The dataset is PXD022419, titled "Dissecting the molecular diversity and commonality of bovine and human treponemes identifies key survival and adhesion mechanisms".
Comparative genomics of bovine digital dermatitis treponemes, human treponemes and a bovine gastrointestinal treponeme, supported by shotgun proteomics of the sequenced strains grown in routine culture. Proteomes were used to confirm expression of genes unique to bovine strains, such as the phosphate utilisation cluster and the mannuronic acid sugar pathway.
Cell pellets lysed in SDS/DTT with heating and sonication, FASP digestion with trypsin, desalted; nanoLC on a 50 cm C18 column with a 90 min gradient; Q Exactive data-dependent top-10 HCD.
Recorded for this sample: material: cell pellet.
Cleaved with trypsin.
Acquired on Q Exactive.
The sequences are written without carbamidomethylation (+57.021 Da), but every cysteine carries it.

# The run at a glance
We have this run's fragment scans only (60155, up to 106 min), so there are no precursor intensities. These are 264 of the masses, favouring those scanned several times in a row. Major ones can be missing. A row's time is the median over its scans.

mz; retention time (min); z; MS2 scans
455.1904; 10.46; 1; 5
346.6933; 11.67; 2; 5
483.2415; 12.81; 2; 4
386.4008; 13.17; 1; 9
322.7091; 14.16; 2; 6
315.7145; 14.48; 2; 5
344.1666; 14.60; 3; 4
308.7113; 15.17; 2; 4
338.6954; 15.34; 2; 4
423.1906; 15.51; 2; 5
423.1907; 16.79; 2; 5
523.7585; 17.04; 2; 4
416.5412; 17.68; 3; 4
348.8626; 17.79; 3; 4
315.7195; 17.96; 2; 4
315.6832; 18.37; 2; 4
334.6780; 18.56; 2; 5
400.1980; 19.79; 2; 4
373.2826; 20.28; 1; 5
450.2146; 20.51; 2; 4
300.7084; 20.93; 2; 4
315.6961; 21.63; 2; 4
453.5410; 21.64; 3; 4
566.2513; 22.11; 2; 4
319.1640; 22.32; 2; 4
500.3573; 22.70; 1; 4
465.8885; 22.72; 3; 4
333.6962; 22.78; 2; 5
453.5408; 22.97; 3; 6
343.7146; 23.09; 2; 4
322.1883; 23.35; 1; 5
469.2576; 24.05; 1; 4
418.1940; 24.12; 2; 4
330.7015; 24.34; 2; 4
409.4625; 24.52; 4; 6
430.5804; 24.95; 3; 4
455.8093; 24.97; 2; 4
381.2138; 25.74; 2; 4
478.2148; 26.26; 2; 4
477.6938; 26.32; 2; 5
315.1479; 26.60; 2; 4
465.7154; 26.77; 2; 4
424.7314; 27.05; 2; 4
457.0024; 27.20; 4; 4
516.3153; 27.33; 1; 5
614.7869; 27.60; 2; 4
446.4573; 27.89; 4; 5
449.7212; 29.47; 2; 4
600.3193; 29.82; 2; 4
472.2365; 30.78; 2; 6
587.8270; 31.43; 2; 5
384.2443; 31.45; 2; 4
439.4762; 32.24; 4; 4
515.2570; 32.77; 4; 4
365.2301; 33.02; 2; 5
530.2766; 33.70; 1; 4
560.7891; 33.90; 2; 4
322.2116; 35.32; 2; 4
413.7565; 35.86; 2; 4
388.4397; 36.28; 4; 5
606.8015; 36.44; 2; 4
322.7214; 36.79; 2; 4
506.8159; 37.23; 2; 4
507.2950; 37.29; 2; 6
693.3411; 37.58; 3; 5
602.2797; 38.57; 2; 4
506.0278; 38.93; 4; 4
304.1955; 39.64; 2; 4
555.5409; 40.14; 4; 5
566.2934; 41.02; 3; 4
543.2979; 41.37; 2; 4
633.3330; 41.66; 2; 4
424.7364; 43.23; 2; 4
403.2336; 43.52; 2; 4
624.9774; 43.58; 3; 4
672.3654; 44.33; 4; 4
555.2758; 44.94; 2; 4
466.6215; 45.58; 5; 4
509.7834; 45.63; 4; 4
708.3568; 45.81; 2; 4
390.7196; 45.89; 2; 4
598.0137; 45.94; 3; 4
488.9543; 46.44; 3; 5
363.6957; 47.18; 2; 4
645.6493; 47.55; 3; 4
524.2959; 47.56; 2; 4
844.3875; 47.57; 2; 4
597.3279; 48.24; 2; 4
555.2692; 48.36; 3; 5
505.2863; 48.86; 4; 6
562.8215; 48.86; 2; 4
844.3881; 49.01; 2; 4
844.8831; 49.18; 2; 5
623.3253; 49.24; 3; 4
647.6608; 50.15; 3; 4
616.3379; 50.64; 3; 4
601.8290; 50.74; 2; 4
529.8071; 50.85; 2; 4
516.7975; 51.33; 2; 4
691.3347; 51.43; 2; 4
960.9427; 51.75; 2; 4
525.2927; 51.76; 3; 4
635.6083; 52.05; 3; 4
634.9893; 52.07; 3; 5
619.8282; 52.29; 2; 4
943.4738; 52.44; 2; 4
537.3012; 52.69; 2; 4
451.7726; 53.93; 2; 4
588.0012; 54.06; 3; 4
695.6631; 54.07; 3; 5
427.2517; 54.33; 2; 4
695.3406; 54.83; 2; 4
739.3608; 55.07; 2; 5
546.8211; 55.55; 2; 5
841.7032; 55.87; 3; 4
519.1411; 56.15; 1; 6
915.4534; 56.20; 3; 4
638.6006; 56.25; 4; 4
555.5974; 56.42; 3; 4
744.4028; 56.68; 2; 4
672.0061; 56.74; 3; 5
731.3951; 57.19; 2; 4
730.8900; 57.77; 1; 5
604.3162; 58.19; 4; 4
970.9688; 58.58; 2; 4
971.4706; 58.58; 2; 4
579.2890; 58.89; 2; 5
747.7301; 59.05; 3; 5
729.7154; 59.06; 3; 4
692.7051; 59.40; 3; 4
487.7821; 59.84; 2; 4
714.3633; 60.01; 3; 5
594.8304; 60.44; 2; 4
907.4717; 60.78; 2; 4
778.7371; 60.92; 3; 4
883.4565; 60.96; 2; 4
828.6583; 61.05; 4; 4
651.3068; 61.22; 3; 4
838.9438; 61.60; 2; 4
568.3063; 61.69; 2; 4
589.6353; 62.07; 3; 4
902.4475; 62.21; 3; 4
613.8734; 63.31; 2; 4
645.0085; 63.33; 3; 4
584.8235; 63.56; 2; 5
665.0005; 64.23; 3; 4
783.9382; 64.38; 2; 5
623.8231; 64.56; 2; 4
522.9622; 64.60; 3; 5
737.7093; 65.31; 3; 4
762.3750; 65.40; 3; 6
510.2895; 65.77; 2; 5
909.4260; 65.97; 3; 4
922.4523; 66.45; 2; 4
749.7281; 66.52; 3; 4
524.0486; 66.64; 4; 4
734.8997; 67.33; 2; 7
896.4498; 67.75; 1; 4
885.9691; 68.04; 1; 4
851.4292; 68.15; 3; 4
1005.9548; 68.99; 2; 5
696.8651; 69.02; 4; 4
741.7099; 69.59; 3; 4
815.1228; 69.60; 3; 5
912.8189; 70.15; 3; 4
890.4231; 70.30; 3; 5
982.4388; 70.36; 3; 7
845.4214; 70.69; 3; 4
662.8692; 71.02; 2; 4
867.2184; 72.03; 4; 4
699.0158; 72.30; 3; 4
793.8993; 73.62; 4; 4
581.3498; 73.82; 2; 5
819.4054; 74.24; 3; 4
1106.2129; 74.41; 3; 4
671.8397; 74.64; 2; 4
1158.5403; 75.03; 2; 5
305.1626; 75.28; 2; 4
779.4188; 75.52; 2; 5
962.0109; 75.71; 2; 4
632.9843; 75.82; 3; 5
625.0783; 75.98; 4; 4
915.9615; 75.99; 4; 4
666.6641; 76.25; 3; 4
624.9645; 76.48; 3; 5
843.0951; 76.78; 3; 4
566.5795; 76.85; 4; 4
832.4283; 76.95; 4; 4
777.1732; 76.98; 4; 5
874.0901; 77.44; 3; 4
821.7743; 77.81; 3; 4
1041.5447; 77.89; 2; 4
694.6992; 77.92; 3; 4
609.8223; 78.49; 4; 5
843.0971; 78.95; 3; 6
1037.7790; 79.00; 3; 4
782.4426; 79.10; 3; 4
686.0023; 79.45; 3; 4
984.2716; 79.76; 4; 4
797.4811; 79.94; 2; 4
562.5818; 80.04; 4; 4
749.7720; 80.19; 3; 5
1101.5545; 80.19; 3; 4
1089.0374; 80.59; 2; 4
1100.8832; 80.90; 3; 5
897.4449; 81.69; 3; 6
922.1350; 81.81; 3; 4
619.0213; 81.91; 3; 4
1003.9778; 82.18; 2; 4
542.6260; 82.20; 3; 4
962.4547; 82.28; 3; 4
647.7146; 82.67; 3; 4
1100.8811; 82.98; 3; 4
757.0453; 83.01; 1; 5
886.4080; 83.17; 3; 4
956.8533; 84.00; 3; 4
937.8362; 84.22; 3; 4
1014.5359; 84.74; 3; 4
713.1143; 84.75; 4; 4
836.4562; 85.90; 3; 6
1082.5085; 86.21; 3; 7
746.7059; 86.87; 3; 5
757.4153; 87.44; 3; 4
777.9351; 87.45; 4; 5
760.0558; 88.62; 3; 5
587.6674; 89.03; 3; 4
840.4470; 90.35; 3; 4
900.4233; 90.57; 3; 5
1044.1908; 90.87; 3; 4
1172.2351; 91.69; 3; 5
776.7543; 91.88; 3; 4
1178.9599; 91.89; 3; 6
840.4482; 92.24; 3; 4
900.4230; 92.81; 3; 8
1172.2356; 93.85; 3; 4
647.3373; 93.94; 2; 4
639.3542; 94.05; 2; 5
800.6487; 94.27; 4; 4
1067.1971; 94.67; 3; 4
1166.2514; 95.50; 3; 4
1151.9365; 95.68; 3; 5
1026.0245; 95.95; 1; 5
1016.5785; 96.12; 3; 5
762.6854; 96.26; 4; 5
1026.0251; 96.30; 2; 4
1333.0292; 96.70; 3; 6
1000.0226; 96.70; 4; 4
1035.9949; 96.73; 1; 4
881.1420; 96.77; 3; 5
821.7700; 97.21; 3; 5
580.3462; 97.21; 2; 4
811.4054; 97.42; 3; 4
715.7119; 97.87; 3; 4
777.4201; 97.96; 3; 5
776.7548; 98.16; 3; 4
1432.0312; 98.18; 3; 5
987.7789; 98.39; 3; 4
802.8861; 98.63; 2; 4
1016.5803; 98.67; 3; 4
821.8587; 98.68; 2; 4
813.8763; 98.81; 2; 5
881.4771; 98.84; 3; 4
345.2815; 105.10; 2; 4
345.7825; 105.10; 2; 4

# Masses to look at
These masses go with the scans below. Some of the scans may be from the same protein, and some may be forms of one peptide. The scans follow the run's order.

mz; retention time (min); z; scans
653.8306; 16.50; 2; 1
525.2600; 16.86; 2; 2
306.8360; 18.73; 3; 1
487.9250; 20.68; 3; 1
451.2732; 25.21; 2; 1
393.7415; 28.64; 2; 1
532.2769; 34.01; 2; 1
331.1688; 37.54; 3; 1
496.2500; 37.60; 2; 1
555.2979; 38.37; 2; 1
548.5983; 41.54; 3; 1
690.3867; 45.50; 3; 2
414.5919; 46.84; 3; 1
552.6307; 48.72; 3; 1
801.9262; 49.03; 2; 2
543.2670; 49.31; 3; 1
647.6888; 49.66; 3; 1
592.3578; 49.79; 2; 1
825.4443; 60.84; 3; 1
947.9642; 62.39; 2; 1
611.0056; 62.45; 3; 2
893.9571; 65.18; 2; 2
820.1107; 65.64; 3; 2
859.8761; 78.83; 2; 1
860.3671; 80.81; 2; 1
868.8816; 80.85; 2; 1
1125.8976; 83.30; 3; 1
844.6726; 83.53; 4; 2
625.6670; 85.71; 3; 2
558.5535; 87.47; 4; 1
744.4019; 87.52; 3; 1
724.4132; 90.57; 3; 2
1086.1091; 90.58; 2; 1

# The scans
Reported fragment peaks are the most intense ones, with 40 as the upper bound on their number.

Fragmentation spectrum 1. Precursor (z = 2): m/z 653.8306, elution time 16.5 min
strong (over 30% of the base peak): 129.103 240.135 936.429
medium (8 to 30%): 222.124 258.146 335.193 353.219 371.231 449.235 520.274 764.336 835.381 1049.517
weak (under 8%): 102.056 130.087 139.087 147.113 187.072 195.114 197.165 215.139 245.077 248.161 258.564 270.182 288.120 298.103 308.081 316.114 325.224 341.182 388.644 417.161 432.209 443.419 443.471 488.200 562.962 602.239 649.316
Marked peaks:
y1+	147.11
y2+	248.16
y3+	335.19
y4+	449.24
y5+	520.27
y6+	649.32
y7+	764.34
y8+	835.38
y9+	936.43
y10+	1049.52
b2+	258.15
b3+	371.23
y1-H2O+	129.10
y1-NH3+	130.09
y4-NH3+	432.21
b2-H2O+	240.14
b3-H2O+	353.22
a1+	102.06
AD internal	187.07
IT internal	215.14
DE internal	245.08
TAD internal	288.12
ADE-H2O internal	298.10
ADE internal	316.11
TADE internal	417.16
Interpretation: EKITADEANSTK, almost certain, 99%
From: 3-hydroxybutyryl-CoA dehydrogenase (hbd, A0A0B7GU11, Treponema phagedenis)

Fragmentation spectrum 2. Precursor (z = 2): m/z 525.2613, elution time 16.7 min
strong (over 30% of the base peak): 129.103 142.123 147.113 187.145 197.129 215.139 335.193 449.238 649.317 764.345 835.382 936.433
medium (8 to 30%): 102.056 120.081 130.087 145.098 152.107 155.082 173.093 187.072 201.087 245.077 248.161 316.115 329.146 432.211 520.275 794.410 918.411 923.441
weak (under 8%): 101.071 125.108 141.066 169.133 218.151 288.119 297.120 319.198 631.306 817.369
Relative to scan 1, this peptide measures about 257.14 Da lighter. The peaks in common include scan 1's y2+, y3+, y4+, y5+, y6+, y7+, y8+ and y9+.
Marked peaks:
y1+	147.11
y2+	248.16
y3+	335.19
y4+	449.24
y5+	520.28
y6+	649.32
y7+	764.35
y8+	835.38
y9+	936.43
b2+	215.14
y1-H2O+	129.10
y1-NH3+	130.09
y4-NH3+	432.21
y6-H2O+	631.31
y8-H2O+	817.37
y9-H2O+	918.41
b2-H2O+	197.13
a2+	187.15
TA-CO internal	145.10
TA-H2O internal	155.08
TA internal	173.09
AD internal	187.07
EA internal	201.09
DE internal	245.08
TAD internal	288.12
ADE internal	316.12
E immonium	102.06
Interpretation: ITADEANSTK, almost certain, 99%
From: 3-hydroxybutyryl-CoA dehydrogenase (hbd, A0A0B7GU11, Treponema phagedenis)

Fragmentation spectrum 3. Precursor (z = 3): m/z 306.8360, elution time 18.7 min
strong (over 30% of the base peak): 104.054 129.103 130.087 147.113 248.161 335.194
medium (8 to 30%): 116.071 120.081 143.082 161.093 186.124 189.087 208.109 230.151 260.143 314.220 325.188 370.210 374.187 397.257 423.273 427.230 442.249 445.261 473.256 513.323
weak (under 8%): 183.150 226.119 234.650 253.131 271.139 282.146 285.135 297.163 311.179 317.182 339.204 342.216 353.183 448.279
Marked peaks:
y1+	147.11
y1-H2O+	129.10
y1-NH3+	130.09
Interpretation: CCPLIKK, about even, 60%; or other, about even, 40%
From: 3-hydroxybutyryl-CoA dehydrogenase (hbd, A0A0B7GU11, Treponema phagedenis), if the peptide is right
Apparently also in the isolation window: MKNVISTK, charge 3, m/z 307.51; its peaks: y2+ 248.16, b2+ 260.14, y3+ 335.19, b3+ 374.19, y4+ 448.28, b4+ 473.26

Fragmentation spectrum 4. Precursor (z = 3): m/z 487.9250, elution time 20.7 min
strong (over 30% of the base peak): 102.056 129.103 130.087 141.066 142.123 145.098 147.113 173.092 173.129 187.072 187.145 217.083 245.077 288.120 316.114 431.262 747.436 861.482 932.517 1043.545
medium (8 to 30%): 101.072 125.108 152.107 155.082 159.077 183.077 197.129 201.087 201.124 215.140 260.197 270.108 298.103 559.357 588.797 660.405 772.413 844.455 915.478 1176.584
Relative to scan 2, this peptide measures about 412.25 Da heavier. Recurring here: that scan's b2+ and y1+. Moved by the same mass: that scan's y2+ to 660.41 (y6+ here), y3+ to 747.44 (y7+ here), y4+ to 861.48 (y8+ here), y5+ to 932.52 (y9+ here), y7+ to 1176.58 (y11+ here).
Marked peaks:
y1+	147.11
y2+	260.20
y4+	431.26
y5+	559.36
y6+	660.41
y7+	747.44
y8+	861.48
y9+	932.52
y11+	1176.58
y11++	588.80
b2+	215.14
y1-H2O+	129.10
y1-NH3+	130.09
y8-NH3+	844.46
y10-H2O+	1043.55
b2-H2O+	197.13
a2+	187.15
TA-CO internal	145.10
TA-H2O internal	155.08
AD-CO internal	159.08
TA internal	173.09
EA-H2O internal	183.08
AD internal	187.07
EA internal	201.09
DE-CO internal	217.08
DE internal	245.08
TAD-H2O internal	270.11
TAD internal	288.12
ADE-H2O internal	298.10
ADE internal	316.11
E immonium	102.06
Interpretation: ITADEANSTKGNLK, almost certain, 99%
From: 3-hydroxybutyryl-CoA dehydrogenase (hbd, A0A0B7GU11, Treponema phagedenis)

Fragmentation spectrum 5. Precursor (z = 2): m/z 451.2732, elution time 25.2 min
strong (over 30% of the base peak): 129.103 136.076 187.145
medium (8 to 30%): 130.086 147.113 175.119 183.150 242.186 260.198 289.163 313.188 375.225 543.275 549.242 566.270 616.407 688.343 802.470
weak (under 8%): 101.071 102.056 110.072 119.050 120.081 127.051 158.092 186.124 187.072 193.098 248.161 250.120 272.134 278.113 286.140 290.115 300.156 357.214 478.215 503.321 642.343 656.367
Marked peaks:
y1+	147.11
y2+	260.20
y3+	375.23
y4+	503.32
y5+	616.41
y7+	802.47
b3+	286.14
b6+	642.34
y1-NH3+	130.09
y2-H2O+	242.19
y3-H2O+	357.21
a2+	129.10
GEL internal	300.16
E immonium	102.06
Interpretation: VGELKDLK, almost certain, 99%
From: 3-hydroxybutyryl-CoA dehydrogenase (hbd, A0A0B7GU11, Treponema phagedenis)

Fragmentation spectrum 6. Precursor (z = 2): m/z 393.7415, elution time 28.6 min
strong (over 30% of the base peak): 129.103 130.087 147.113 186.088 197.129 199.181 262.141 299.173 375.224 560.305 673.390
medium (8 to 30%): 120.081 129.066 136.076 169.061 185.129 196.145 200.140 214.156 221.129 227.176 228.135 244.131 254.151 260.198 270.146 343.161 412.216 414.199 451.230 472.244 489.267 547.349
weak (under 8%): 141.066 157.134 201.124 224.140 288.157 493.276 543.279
Marked peaks:
y1+	147.11
y2+	262.14
y3+	375.22
y4+	489.27
y5+	560.31
y6+	673.39
b2+	227.18
y1-H2O+	129.10
y1-NH3+	130.09
y2-H2O+	244.13
y4-NH3+	472.24
y5-NH3+	543.28
a2+	199.18
IA-CO internal	157.13
IA internal	185.13
AN internal	186.09
NL-CO internal	200.14
NL internal	228.14
IAN internal	299.17
NLD internal	343.16
ANLD internal	414.20
Interpretation: IIANLDK, almost certain, 98%
From: 3-hydroxybutyryl-CoA dehydrogenase (hbd, A0A0B7GU11, Treponema phagedenis)

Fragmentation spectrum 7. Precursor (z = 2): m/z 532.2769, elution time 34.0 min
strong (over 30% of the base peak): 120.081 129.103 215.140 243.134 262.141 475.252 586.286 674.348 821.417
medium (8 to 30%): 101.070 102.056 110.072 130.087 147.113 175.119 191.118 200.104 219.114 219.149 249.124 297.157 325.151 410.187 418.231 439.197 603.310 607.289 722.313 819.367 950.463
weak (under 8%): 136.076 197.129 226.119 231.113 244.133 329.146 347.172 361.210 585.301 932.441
Marked peaks:
y1+	147.11
y2+	262.14
y3+	361.21
y4+	418.23
y5+	475.25
y6+	603.31
y7+	674.35
y8+	821.42
y9+	950.46
b2+	243.13
y1-H2O+	129.10
y1-NH3+	130.09
y6-H2O+	585.30
y6-NH3+	586.29
y9-H2O+	932.44
a2+	215.14
FA-CO internal	191.12
AQ internal	200.10
FA internal	219.11
GGVD internal	329.15
FAQ internal	347.17
Q immonium	101.07
E immonium	102.06
F immonium	120.08
Interpretation: IEFAQGGVDK, almost certain, 99%
From: 3-hydroxybutyryl-CoA dehydrogenase (hbd, A0A0B7GU11, Treponema phagedenis)

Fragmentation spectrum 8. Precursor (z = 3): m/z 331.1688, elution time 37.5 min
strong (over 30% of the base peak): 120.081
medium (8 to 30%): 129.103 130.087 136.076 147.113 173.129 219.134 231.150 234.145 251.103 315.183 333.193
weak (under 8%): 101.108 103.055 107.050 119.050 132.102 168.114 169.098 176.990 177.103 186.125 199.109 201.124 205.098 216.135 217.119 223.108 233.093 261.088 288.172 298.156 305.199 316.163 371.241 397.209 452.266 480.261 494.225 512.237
Marked peaks:
y1+	147.11
y2+	234.15
y3+	397.21
y3++	199.11
y4+	512.24
b2+	186.13
b3+	333.19
b4+	480.26
y1-H2O+	129.10
y1-NH3+	130.09
y2-H2O+	216.14
y2-NH3+	217.12
y4-H2O+	494.23
b2-H2O+	168.11
b2-NH3+	169.10
b3-H2O+	315.18
b3-NH3+	316.16
a1+	101.11
a3+	305.20
a4+	452.27
GF-CO internal	177.10
GF internal	205.10
YS-CO internal	223.11
YS-H2O internal	233.09
YS internal	251.10
F immonium	120.08
Y immonium	136.08
Interpretation: KGFFDYSK, almost certain, 99%
From: 3-hydroxybutyryl-CoA dehydrogenase (hbd, A0A0B7GU11, Treponema phagedenis)

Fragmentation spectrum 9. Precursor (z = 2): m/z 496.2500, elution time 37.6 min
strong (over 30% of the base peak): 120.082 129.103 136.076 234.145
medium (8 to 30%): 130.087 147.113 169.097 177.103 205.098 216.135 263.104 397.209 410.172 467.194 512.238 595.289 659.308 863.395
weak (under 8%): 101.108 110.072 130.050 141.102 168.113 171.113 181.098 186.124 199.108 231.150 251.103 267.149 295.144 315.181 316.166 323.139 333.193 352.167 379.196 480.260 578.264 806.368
Same neutral mass as scan 8, at another charge and at about the same time. The peaks in common include that scan's b2+, b3+, b4+, y1+, y2+, y3+ and y4+.
Marked peaks:
y1+	147.11
y2+	234.15
y3+	397.21
y4+	512.24
y5+	659.31
y6+	806.37
y7+	863.40
b2+	186.12
b3+	333.19
b4+	480.26
b5+	595.29
y1-H2O+	129.10
y1-NH3+	130.09
y2-H2O+	216.14
y3-H2O+	379.20
b2-H2O+	168.11
b2-NH3+	169.10
b3-H2O+	315.18
b3-NH3+	316.17
b5-NH3+	578.26
a1+	101.11
GF-CO internal	177.10
GF internal	205.10
YS internal	251.10
FD internal	263.10
FF-CO internal	267.15
FF internal	295.14
GFF internal	352.17
FFD internal	410.17
GFFD internal	467.19
F immonium	120.08
Y immonium	136.08
Interpretation: KGFFDYSK, almost certain, 99%
From: 3-hydroxybutyryl-CoA dehydrogenase (hbd, A0A0B7GU11, Treponema phagedenis)

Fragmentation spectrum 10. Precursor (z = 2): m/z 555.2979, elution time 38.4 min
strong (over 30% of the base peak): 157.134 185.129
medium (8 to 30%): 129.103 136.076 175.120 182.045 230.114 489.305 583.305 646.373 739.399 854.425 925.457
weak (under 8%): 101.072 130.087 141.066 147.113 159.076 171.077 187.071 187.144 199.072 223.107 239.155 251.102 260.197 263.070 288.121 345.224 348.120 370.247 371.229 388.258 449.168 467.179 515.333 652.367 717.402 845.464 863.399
Marked peaks:
y1+	147.11
y2+	260.20
y3+	388.26
y4+	489.31
y5+	652.37
y6+	739.40
y7+	854.43
y8+	925.46
b2+	185.13
y1-H2O+	129.10
y1-NH3+	130.09
y3-H2O+	370.25
y3-NH3+	371.23
a2+	157.13
AD-CO internal	159.08
AD internal	187.07
SY-CO internal	223.11
TQ internal	230.11
SY internal	251.10
DSYT internal	467.18
Q immonium	101.07
Y immonium	136.08
Interpretation: ALADSYTQLK, almost certain, 99%
From: Extracellular solute-binding protein (TPHV1_110086, A0A0B7GV58, Treponema phagedenis)
Apparently also in the isolation window: DM[Oxidation]QAMAVGLR, charge 2, m/z 554.27; its peaks: y1+ 175.12, b2+ 263.07, y3+ 345.22, y5+ 515.33, y6+ 646.37, y8+ 845.46

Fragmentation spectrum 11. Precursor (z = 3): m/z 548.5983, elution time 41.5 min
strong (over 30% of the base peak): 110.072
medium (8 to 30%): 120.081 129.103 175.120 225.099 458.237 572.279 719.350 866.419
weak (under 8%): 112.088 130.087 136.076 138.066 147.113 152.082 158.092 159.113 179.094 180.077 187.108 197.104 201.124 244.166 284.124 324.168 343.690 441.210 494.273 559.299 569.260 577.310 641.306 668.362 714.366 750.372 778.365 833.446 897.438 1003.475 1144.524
Marked peaks:
y1+	175.12
y4+	458.24
y5+	572.28
y6+	719.35
y7+	866.42
y8+	1003.48
b2+	225.10
b3+	324.17
b5+	494.27
b6+	641.31
b7+	778.37
y1-NH3+	158.09
y4-NH3+	441.21
b6-CH4SO+	577.31
b7-CH4SO+	714.37
a2+	197.10
a7+	750.37
SV-CO internal	159.11
SV internal	187.11
PAD internal	284.12
H immonium	110.07
R-NH3 immonium	112.09
F immonium	120.08
Interpretation: HSVIGM[Oxidation]HFFNPADR, almost certain, 99%
From: 3-hydroxybutyryl-CoA dehydrogenase (hbd, A0A0B7GU11, Treponema phagedenis)

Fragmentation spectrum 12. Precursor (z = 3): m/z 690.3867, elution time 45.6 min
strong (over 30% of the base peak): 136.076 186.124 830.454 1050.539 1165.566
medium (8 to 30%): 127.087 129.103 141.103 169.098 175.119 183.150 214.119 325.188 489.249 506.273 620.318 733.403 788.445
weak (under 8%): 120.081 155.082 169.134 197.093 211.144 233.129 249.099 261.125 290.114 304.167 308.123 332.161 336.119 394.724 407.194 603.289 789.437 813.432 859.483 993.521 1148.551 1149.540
Marked peaks:
y1+	175.12
y7+	788.45
y7++	394.72
y8+	859.48
y14-H2O++	733.40
F immonium	120.08
Interpretation: KLDKTPVEVAEAPGFVVNR, about even, 60%; or other, about even, 40%
From: 3-hydroxybutyryl-CoA dehydrogenase (hbd, A0A0B7GU11, Treponema phagedenis), if the peptide is right

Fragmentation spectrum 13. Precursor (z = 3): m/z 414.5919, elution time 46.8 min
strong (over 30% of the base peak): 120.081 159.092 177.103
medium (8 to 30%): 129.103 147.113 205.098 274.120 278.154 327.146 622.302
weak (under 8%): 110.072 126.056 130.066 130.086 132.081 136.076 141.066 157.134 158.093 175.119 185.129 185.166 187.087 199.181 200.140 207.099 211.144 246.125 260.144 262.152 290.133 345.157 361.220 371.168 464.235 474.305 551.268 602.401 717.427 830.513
Against scan 6, this peptide measures about 455.29 Da heavier. Shifted by that mass: that scan's y1+ to 602.40 (y5+ here), y2+ to 717.43 (y6+ here), y3+ to 830.51 (y7+ here).
Marked peaks:
y1+	175.12
y2+	262.15
y3+	361.22
y4+	474.31
y5+	602.40
y6+	717.43
y7+	830.51
y1-NH3+	158.09
a2+	199.18
Interpretation: IIANLDKLVSR, highly likely, 90%
From: 3-hydroxybutyryl-CoA dehydrogenase (hbd, A0A0B7GU11, Treponema phagedenis)

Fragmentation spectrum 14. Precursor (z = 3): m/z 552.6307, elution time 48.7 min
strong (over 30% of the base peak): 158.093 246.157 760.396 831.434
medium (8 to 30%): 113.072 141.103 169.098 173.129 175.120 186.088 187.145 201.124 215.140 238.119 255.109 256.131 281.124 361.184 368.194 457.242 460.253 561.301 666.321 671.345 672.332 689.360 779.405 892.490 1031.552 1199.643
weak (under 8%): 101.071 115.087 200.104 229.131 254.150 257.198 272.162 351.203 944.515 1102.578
Marked peaks:
y1+	175.12
y2+	246.16
y3+	361.18
y4+	460.25
y5+	561.30
y6+	689.36
y7+	760.40
y8+	831.43
y9+	944.52
y10+	1031.55
y12+	1199.64
b2+	186.09
b5+	457.24
y2-NH3+	229.13
y6-H2O+	671.35
y6-NH3+	672.33
b3-H2O+	255.11
b4-H2O+	368.19
a2+	158.09
AP-CO internal	141.10
AP internal	169.10
SL-CO internal	173.13
AQ internal	200.10
SL internal	201.12
PAS-H2O internal	238.12
ASL-H2O internal	254.15
PAS internal	256.13
ASL internal	272.16
Q immonium	101.07
Interpretation: NASLAPASLAAQTVDAR, almost certain, 99%
From: Extracellular solute-binding protein (TPHV1_110086, A0A0B7GV58, Treponema phagedenis)

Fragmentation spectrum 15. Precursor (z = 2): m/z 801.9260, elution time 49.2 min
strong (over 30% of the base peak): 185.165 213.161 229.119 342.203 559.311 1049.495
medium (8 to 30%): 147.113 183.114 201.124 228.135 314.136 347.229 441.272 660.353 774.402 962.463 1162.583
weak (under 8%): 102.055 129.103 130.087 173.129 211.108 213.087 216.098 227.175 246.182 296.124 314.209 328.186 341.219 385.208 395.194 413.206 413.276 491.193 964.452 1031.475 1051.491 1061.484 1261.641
Marked peaks:
y1+	147.11
y2+	246.18
y3+	347.23
y5+	559.31
y6+	660.35
y7+	774.40
y9+	962.46
y10+	1049.50
y11+	1162.58
y12+	1261.64
b2+	213.16
b3+	342.20
b4+	441.27
y1-H2O+	129.10
y1-NH3+	130.09
a2+	185.17
a3+	314.21
a4+	413.28
IS-CO internal	173.13
IS-H2O internal	183.11
IS internal	201.12
VE-H2O internal	211.11
PD internal	213.09
NT internal	216.10
VE internal	229.12
TPD-H2O internal	296.12
TPD internal	314.14
VEV internal	328.19
PDTV internal	413.21
E immonium	102.06
Interpretation: LVEVISGMNTPDTVK, almost certain, 99%
From: 3-hydroxybutyryl-CoA dehydrogenase (hbd, A0A0B7GU11, Treponema phagedenis)

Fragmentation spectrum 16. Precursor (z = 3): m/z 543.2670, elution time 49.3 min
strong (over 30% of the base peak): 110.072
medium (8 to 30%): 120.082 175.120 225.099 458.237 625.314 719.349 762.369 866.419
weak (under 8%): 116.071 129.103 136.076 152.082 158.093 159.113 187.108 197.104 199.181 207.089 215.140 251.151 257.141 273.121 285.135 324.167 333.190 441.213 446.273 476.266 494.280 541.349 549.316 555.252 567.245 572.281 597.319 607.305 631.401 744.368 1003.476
Compared with scan 11, the neutral mass is about 15.99 Da lighter. Recurring here: that scan's b2+, b3+, y1+, y4+, y5+, y6+, y7+ and y8+. Shifted by that mass: that scan's b6+ to 625.31, b7+ to 762.37.
Marked peaks:
y1+	175.12
y4+	458.24
y5+	572.28
y6+	719.35
y7+	866.42
y8+	1003.48
b2+	225.10
b3+	324.17
b6+	625.31
b7+	762.37
y1-NH3+	158.09
y2-NH3+	273.12
y4-NH3+	441.21
y5-NH3+	555.25
b2-H2O+	207.09
b5-H2O+	476.27
b6-H2O+	607.31
b7-H2O+	744.37
a2+	197.10
a6+	597.32
SV-CO internal	159.11
SV internal	187.11
HF-CO internal	257.14
HF internal	285.14
H immonium	110.07
F immonium	120.08
Interpretation: HSVIGMHFFNPADR, almost certain, 99%
From: 3-hydroxybutyryl-CoA dehydrogenase (hbd, A0A0B7GU11, Treponema phagedenis)

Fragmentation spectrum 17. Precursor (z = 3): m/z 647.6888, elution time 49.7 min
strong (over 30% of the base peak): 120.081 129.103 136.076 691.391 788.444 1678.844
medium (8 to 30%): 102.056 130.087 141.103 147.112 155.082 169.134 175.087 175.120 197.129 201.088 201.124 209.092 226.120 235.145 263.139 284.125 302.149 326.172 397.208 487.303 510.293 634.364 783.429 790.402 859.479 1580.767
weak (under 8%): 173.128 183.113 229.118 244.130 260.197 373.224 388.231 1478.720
Marked peaks:
y1+	175.12
y3+	388.23
y4+	487.30
y5+	634.36
y6+	691.39
y7+	788.44
y8+	859.48
b2+	229.12
b7+	783.43
a2+	201.12
APG internal	226.12
PGF internal	302.15
PVE internal	326.17
E immonium	102.06
F immonium	120.08
Interpretation: LDKTPVEVAEAPGFVVNR, almost certain, 99%
From: 3-hydroxybutyryl-CoA dehydrogenase (hbd, A0A0B7GU11, Treponema phagedenis)

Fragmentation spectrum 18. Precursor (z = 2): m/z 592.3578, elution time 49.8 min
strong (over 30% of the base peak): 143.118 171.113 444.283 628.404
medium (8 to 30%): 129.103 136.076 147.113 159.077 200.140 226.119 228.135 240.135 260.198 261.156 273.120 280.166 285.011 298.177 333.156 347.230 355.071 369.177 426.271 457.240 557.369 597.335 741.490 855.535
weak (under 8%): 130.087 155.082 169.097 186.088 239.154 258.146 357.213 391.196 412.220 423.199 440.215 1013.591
Marked peaks:
y1+	147.11
y2+	260.20
y3+	347.23
y4+	444.28
y5+	557.37
y6+	628.40
y7+	741.49
y8+	855.54
b2+	171.11
b3+	258.15
y1-H2O+	129.10
y1-NH3+	130.09
y4-H2O+	426.27
b3-H2O+	240.14
a2+	143.12
AS internal	159.08
AN internal	186.09
NL-CO internal	200.14
NL internal	228.14
SAN internal	273.12
LPS-H2O internal	280.17
LPS internal	298.18
Interpretation: VASANLALPSLK, almost certain, 99%
From: Extracellular solute-binding protein (TPHV1_110086, A0A0B7GV58, Treponema phagedenis)

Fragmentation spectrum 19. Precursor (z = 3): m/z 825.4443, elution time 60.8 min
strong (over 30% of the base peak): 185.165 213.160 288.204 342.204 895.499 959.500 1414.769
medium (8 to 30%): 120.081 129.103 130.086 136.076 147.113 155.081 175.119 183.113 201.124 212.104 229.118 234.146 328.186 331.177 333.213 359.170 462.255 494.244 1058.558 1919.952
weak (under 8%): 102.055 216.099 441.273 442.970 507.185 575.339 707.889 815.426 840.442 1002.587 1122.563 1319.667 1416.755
Against scan 15, this peptide measures about 871.47 Da heavier. Recurring here: that scan's b2+, b3+, b4+ and y1+.
Marked peaks:
y1+	147.11
y2+	234.15
y3+	333.21
y4+	462.26
y5+	575.34
y9+	1002.59
y13+	1414.77
y13++	707.89
y15++	815.43
b2+	213.16
b3+	342.20
b4+	441.27
b9+	959.50
y1-H2O+	129.10
y1-NH3+	130.09
y20-NH3++	1058.56
y21-H2O++	1122.56
a2+	185.17
IS-H2O internal	183.11
IS internal	201.12
NT internal	216.10
VE internal	229.12
VEV internal	328.19
E immonium	102.06
Interpretation: LVEVISGM[Oxidation]NTPDTVKDAIIEVSK, almost certain, 99%
From: 3-hydroxybutyryl-CoA dehydrogenase (hbd, A0A0B7GU11, Treponema phagedenis)

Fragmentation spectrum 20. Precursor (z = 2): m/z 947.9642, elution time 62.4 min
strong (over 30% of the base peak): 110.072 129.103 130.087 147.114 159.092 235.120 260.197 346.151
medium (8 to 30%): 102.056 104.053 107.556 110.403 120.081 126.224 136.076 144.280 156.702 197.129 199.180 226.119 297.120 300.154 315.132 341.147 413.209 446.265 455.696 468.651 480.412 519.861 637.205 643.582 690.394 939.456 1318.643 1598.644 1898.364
Marked peaks:
y1+	147.11
y2+	260.20
y4+	446.27
y6+	690.39
y11+	1318.64
b2+	235.12
y1-H2O+	129.10
y1-NH3+	130.09
b3-H2O+	346.15
precursor-NH3++	939.46
LGE internal	300.15
PEN internal	341.15
E immonium	102.06
M immonium	104.05
H immonium	110.07
W immonium	159.09
Interpretation: HPENVQAWENMLGELK, highly likely, 90%
From: Extracellular solute-binding protein (TPHV1_110086, A0A0B7GV58, Treponema phagedenis)

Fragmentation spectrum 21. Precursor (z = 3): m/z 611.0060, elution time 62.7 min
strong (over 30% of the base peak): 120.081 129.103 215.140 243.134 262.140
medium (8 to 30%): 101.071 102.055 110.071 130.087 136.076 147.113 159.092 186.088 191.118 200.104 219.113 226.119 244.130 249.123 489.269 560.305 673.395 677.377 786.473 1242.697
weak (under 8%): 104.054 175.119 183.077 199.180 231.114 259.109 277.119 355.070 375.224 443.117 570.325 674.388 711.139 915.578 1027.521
Relative to scan 7, this peptide measures about 767.46 Da heavier. Recurring here: scan 7's b2+, y1+ and y2+. Moved by the same mass: that scan's y5+ to 1242.70 (y12+ here).
Marked peaks:
y1+	147.11
y2+	262.14
y3+	375.22
y4+	489.27
y5+	560.31
y6+	673.40
y7+	786.47
y12+	1242.70
b2+	243.13
y1-H2O+	129.10
y1-NH3+	130.09
y2-H2O+	244.13
y13-NH3++	677.38
b10-H2O+	1027.52
a2+	215.14
QG internal	186.09
FA-CO internal	191.12
AQ internal	200.10
FA internal	219.11
EF-CO internal	249.12
EF-H2O internal	259.11
EF internal	277.12
Q immonium	101.07
E immonium	102.06
F immonium	120.08
Interpretation: IEFAQGGVDKIIANLDK, almost certain, 99%
From: 3-hydroxybutyryl-CoA dehydrogenase (hbd, A0A0B7GU11, Treponema phagedenis)

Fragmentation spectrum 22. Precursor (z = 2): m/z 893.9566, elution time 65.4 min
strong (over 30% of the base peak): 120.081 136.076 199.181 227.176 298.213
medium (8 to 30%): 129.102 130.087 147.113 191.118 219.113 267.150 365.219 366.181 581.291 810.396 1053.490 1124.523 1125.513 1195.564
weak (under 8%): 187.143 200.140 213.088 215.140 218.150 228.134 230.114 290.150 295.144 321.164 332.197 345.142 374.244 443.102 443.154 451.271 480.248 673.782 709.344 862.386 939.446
Marked peaks:
y1+	147.11
y2+	218.15
y3+	365.22
y4+	480.25
y5+	581.29
y7+	810.40
y8+	939.45
y9+	1053.49
y10+	1124.52
y11+	1195.56
b2+	227.18
b3+	298.21
y1-H2O+	129.10
y1-NH3+	130.09
y2-H2O+	200.14
a2+	199.18
AF-CO internal	191.12
AF internal	219.11
TQ internal	230.11
FF-CO internal	267.15
FAA internal	290.15
FF internal	295.14
LAF internal	332.20
NET internal	345.14
AFF internal	366.18
F immonium	120.08
Interpretation: LLAFFAANETQTDFAK, almost certain, 99%
From: Extracellular solute-binding protein (TPHV1_110086, A0A0B7GV58, Treponema phagedenis)

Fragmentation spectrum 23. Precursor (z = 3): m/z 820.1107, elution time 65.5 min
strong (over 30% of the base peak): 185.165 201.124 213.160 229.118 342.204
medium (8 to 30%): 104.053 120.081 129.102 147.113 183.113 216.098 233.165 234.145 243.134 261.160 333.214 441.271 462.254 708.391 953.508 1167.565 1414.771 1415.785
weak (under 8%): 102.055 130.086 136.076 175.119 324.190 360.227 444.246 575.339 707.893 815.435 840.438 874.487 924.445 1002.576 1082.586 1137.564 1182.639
Compared with scan 19, the neutral mass is about 16.00 Da lighter. The peaks in common include scan 19's y2+, y3+, y4+, y5+, y9+, y13+, y13++ and y15++.
Marked peaks:
y1+	147.11
y2+	234.15
y3+	333.21
y4+	462.25
y5+	575.34
y8+	874.49
y9+	1002.58
y13+	1414.77
y13++	707.89
y15++	815.44
b2+	213.16
b3+	342.20
b4+	441.27
y1-H2O+	129.10
y1-NH3+	130.09
y4-H2O+	444.25
b3-H2O+	324.19
a2+	185.17
IS-H2O internal	183.11
IS internal	201.12
NT internal	216.10
VE internal	229.12
IE internal	243.13
E immonium	102.06
M immonium	104.05
y13+ isotope	1415.79
Interpretation: LVEVISGMNTPDTVKDAIIEVSK, almost certain, 99%
From: 3-hydroxybutyryl-CoA dehydrogenase (hbd, A0A0B7GU11, Treponema phagedenis)

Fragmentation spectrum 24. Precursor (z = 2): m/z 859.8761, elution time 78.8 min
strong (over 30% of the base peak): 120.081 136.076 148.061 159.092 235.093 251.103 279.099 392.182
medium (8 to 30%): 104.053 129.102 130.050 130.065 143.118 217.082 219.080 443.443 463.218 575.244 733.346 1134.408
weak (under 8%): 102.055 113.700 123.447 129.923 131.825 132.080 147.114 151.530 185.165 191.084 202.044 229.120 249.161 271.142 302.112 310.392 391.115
Marked peaks:
y1+	148.06
y2+	235.09
b2+	279.10
b3+	392.18
b4+	463.22
b7+	733.35
y1-H2O+	130.05
y2-H2O+	217.08
a2+	251.10
MS-CO internal	191.08
MS internal	219.08
VNG internal	271.14
DW internal	302.11
E immonium	102.06
M immonium	104.05
Y immonium	136.08
W immonium	159.09
Interpretation: DYIAVNGVGYDWMSE, highly likely, 90%
From: Extracellular solute-binding protein (TPHV1_110086, A0A0B7GV58, Treponema phagedenis)

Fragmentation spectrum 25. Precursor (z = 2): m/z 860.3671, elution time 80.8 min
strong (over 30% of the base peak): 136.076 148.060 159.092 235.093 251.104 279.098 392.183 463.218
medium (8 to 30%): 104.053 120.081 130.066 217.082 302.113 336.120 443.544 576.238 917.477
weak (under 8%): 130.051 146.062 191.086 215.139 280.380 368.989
Compared with scan 24, this peptide measures about 0.98 Da heavier. Recurring here: that scan's b2+, b3+, b4+, y1+ and y2+.
Marked peaks:
y1+	148.06
y2+	235.09
b2+	279.10
b3+	392.18
b4+	463.22
y1-H2O+	130.05
y2-H2O+	217.08
a2+	251.10
DW internal	302.11
GYD internal	336.12
M immonium	104.05
Y immonium	136.08
W immonium	159.09
Interpretation: DYIAVN[Deamidated]GVGYDWMSE, more likely than not, 70%; or other, less likely, 30%
From: Extracellular solute-binding protein (TPHV1_110086, A0A0B7GV58, Treponema phagedenis), if the peptide is right

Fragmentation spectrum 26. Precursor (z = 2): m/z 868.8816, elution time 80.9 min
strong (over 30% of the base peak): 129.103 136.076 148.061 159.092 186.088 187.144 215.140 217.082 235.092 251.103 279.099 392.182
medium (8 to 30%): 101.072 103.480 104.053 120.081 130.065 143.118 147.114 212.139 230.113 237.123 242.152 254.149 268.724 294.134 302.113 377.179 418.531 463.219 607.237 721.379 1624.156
Marked peaks:
y1+	148.06
y2+	235.09
b2+	279.10
b3+	392.18
b4+	463.22
y2-H2O+	217.08
a2+	251.10
DW internal	302.11
M immonium	104.05
Y immonium	136.08
W immonium	159.09
Interpretation: DYIAVNGVGYDWM[Oxidation]SE as its M+2 isotope, less likely, 30%; or DYIAVNGVGYDW[Oxidation]MSE as its M+2 isotope, less likely, 25%; or other, about even, 45%
The fragments leave the site open.
From: Extracellular solute-binding protein (TPHV1_110086, A0A0B7GV58, Treponema phagedenis), if the peptide is right

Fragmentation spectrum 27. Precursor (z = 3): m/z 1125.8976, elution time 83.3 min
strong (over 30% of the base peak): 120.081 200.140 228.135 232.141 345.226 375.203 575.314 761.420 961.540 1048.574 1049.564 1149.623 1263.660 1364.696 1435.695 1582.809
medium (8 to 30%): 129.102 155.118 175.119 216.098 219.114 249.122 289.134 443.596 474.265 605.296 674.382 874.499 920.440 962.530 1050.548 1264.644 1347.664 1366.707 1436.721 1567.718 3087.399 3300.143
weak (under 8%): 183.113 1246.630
Marked peaks:
y1+	175.12
y2+	232.14
y3+	345.23
y4+	474.27
y5+	575.31
y6+	674.38
y7+	761.42
y8+	874.50
y9+	961.54
y10+	1048.57
y11+	1149.62
y12+	1263.66
y13+	1364.70
y15+	1582.81
b2+	228.14
b3+	375.20
b5+	605.30
b8+	920.44
y12-NH3+	1246.63
y13-NH3+	1347.66
a2+	200.14
TN internal	216.10
FA internal	219.11
FT internal	249.12
CK internal	289.13
F immonium	120.08
Interpretation: NLFTELDSICKEETIFATNTSSLSVTEIGR, almost certain, 98%
From: 3-hydroxybutyryl-CoA dehydrogenase (hbd, A0A0B7GU11, Treponema phagedenis)

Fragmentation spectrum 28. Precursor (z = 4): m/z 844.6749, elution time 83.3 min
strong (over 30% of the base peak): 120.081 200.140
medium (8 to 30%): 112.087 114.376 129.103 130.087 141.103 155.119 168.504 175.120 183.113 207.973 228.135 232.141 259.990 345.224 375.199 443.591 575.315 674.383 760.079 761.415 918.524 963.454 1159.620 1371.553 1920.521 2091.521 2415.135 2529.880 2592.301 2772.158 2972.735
The same neutral mass as scan 27, in a different charge state and at about the same time. Shared peaks include that scan's b2+, b3+, y1+, y2+, y3+, y5+, y6+ and y7+.
Marked peaks:
y1+	175.12
y2+	232.14
y3+	345.22
y5+	575.32
y6+	674.38
y7+	761.42
b2+	228.14
b3+	375.20
b21+	2415.14
a2+	200.14
R-NH3 immonium	112.09
F immonium	120.08
Interpretation: NLFTELDSICKEETIFATNTSSLSVTEIGR, highly likely, 90%
From: 3-hydroxybutyryl-CoA dehydrogenase (hbd, A0A0B7GU11, Treponema phagedenis)

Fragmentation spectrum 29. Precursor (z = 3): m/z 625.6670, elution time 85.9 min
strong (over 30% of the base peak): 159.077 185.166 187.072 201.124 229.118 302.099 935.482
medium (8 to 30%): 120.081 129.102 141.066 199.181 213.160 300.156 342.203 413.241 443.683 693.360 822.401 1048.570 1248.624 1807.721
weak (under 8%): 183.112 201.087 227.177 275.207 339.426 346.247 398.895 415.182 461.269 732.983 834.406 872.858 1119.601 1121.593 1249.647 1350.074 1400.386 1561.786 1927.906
Marked peaks:
y2+	275.21
y3+	346.25
y4+	461.27
y6+	693.36
y7+	822.40
y8+	935.48
y9+	1048.57
y10+	1119.60
b2+	187.07
b3+	302.10
b4+	415.18
y1-H2O+	129.10
a2+	159.08
IV-CO internal	185.17
II-CO internal	199.18
EA internal	201.09
DI-CO internal	201.12
IV internal	213.16
II internal	227.18
DI internal	229.12
ADI internal	300.16
DII internal	342.20
ADII internal	413.24
Interpretation: DADIIVEAILETMDAKK, almost certain, 99%
From: 3-hydroxybutyryl-CoA dehydrogenase (hbd, A0A0B7GU11, Treponema phagedenis)

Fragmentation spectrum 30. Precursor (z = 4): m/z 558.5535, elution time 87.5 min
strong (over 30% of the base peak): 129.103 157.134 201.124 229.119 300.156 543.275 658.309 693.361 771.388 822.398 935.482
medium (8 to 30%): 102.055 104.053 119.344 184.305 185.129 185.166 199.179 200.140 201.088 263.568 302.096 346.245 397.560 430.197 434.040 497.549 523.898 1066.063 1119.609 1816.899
Against scan 29, this peptide measures about 356.21 Da heavier. Recurring here: that scan's y3+, y6+, y7+, y8+ and y10+. Moved by the same mass: scan 29's b2+ to 543.28 (b5+ here), b3+ to 658.31 (b6+ here), b4+ to 771.39 (b7+ here).
Marked peaks:
y3+	346.25
y6+	693.36
y7+	822.40
y8+	935.48
y10+	1119.61
b2+	229.12
b5+	543.28
b6+	658.31
b7+	771.39
y1-H2O+	129.10
a2+	201.12
AI-CO internal	157.13
AI internal	185.13
AK internal	200.14
EA internal	201.09
ADI internal	300.16
DAD internal	302.10
E immonium	102.06
M immonium	104.05
Interpretation: DLKDADIIVEAILETMDAKK, highly likely, 90%
From: 3-hydroxybutyryl-CoA dehydrogenase (hbd, A0A0B7GU11, Treponema phagedenis)

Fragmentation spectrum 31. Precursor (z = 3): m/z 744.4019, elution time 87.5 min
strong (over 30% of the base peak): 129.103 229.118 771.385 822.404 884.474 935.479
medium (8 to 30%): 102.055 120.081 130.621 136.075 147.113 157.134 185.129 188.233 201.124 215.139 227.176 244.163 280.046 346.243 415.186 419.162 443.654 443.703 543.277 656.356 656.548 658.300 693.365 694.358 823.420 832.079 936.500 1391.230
The same neutral mass as scan 30, in a different charge state and at about the same time. Recurring here: that scan's b2+, b5+, b6+, b7+, y3+, y6+, y7+ and y8+.
Marked peaks:
y1+	147.11
y3+	346.24
y6+	693.37
y7+	822.40
y8+	935.48
b2+	229.12
b5+	543.28
b6+	658.30
b7+	771.39
b8+	884.47
y1-H2O+	129.10
a2+	201.12
AI-CO internal	157.13
AI internal	185.13
II internal	227.18
TMDA internal	419.16
E immonium	102.06
Interpretation: DLKDADIIVEAILETMDAKK, almost certain, 99%
From: 3-hydroxybutyryl-CoA dehydrogenase (hbd, A0A0B7GU11, Treponema phagedenis)

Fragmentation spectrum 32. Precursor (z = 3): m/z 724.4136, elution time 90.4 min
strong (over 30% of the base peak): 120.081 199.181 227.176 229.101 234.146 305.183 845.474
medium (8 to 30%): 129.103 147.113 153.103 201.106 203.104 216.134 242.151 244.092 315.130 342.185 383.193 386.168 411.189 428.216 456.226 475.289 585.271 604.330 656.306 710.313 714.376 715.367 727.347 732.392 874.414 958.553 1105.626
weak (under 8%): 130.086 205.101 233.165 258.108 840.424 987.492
Marked peaks:
y1+	147.11
y2+	234.15
y3+	305.18
y5+	475.29
y6+	604.33
y7+	732.39
y8+	845.47
y9+	958.55
y10+	1105.63
b2+	227.18
y1-H2O+	129.10
y1-NH3+	130.09
y2-H2O+	216.13
y7-H2O+	714.38
y7-NH3+	715.37
a2+	199.18
PM-CO internal	201.11
PM internal	229.10
LQ internal	242.15
NE internal	244.09
QE internal	258.11
NEA internal	315.13
IPM internal	342.19
NEAA internal	386.17
INEA internal	428.22
PMIN internal	456.23
PMINE internal	585.27
PMINEA internal	656.31
F immonium	120.08
Interpretation: ILIPMINEAAFILQEGIASK, almost certain, 99%
From: 3-hydroxybutyryl-CoA dehydrogenase (hbd, A0A0B7GU11, Treponema phagedenis)

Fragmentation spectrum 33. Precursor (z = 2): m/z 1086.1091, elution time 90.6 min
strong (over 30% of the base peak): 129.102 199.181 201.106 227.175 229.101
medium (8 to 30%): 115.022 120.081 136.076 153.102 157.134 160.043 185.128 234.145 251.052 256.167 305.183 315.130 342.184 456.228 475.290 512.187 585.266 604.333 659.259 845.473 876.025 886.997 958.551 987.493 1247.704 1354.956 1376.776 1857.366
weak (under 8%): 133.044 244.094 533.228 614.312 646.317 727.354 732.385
The same neutral mass as scan 32, at another charge and at about the same time. The peaks in common include scan 32's b2+, y2+, y3+, y5+, y6+, y7+, y8+ and y9+.
Marked peaks:
y2+	234.15
y3+	305.18
y5+	475.29
y6+	604.33
y7+	732.39
y8+	845.47
y9+	958.55
y12+	1247.70
b2+	227.18
y1-H2O+	129.10
a2+	199.18
NEA internal	315.13
IPM internal	342.18
PMIN internal	456.23
F immonium	120.08
Interpretation: ILIPMINEAAFILQEGIASK, highly likely, 90%
From: 3-hydroxybutyryl-CoA dehydrogenase (hbd, A0A0B7GU11, Treponema phagedenis)

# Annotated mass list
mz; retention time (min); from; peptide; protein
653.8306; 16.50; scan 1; EKITADEANSTK; hbd
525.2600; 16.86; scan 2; ITADEANSTK; hbd
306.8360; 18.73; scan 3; CCPLIKK (uncertain); hbd, if the peptide is right
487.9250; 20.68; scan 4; ITADEANSTKGNLK; hbd
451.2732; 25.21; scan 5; VGELKDLK; hbd
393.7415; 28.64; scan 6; IIANLDK; hbd
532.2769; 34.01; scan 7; IEFAQGGVDK; hbd
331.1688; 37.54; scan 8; KGFFDYSK; hbd
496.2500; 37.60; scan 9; KGFFDYSK; hbd
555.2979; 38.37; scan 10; ALADSYTQLK; Extracellular solute-binding protein (A0A0B7GV58)
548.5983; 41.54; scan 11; HSVIGM[Oxidation]HFFNPADR; hbd
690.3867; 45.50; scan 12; KLDKTPVEVAEAPGFVVNR (uncertain); hbd, if the peptide is right
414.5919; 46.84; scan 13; IIANLDKLVSR; hbd
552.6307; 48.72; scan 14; NASLAPASLAAQTVDAR; Extracellular solute-binding protein (A0A0B7GV58)
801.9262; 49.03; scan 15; LVEVISGMNTPDTVK; hbd
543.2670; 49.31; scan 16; HSVIGMHFFNPADR; hbd
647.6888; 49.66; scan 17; LDKTPVEVAEAPGFVVNR; hbd
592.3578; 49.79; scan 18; VASANLALPSLK; Extracellular solute-binding protein (A0A0B7GV58)
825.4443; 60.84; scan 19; LVEVISGM[Oxidation]NTPDTVKDAIIEVSK; hbd
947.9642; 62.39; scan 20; HPENVQAWENMLGELK; Extracellular solute-binding protein (A0A0B7GV58)
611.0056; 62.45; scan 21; IEFAQGGVDKIIANLDK; hbd
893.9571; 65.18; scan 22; LLAFFAANETQTDFAK; Extracellular solute-binding protein (A0A0B7GV58)
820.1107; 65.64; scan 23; LVEVISGMNTPDTVKDAIIEVSK; hbd
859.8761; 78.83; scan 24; DYIAVNGVGYDWMSE; Extracellular solute-binding protein (A0A0B7GV58)
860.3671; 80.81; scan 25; DYIAVN[Deamidated]GVGYDWMSE (uncertain); Extracellular solute-binding protein (A0A0B7GV58), if the peptide is right
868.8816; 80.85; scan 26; DYIAVNGVGYDWM[Oxidation]SE as its M+2 isotope (only a guess); Extracellular solute-binding protein (A0A0B7GV58), if the peptide is right
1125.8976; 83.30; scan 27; NLFTELDSICKEETIFATNTSSLSVTEIGR; hbd
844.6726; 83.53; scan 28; NLFTELDSICKEETIFATNTSSLSVTEIGR; hbd
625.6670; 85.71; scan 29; DADIIVEAILETMDAKK; hbd
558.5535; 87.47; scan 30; DLKDADIIVEAILETMDAKK; hbd
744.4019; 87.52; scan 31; DLKDADIIVEAILETMDAKK; hbd
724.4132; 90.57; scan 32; ILIPMINEAAFILQEGIASK; hbd
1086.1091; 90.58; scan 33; ILIPMINEAAFILQEGIASK; hbd

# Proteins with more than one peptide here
- Scans 1, 2, 4, 5, 6, 7, 8, 9, 11, 13, 15, 16, 17, 19, 21, 23, 27, 28, 29, 30, 31, 32 and 33: 17 peptides of 3-hydroxybutyryl-CoA dehydrogenase (hbd, A0A0B7GU11, Treponema phagedenis). These scans cover residues 34-125, 129-142, 145-167, 169-206 and 272-279 of its 279 residues. Scans 3 and 12 may belong here too.
- Scans 10, 14, 18, 20, 22 and 24: 6 peptides of Extracellular solute-binding protein (TPHV1_110086, A0A0B7GV58, Treponema phagedenis). These scans cover residues 123-132, 185-200, 347-379, 387-398 and 417-431 of its 431 residues. Scans 25 and 26 may belong here too.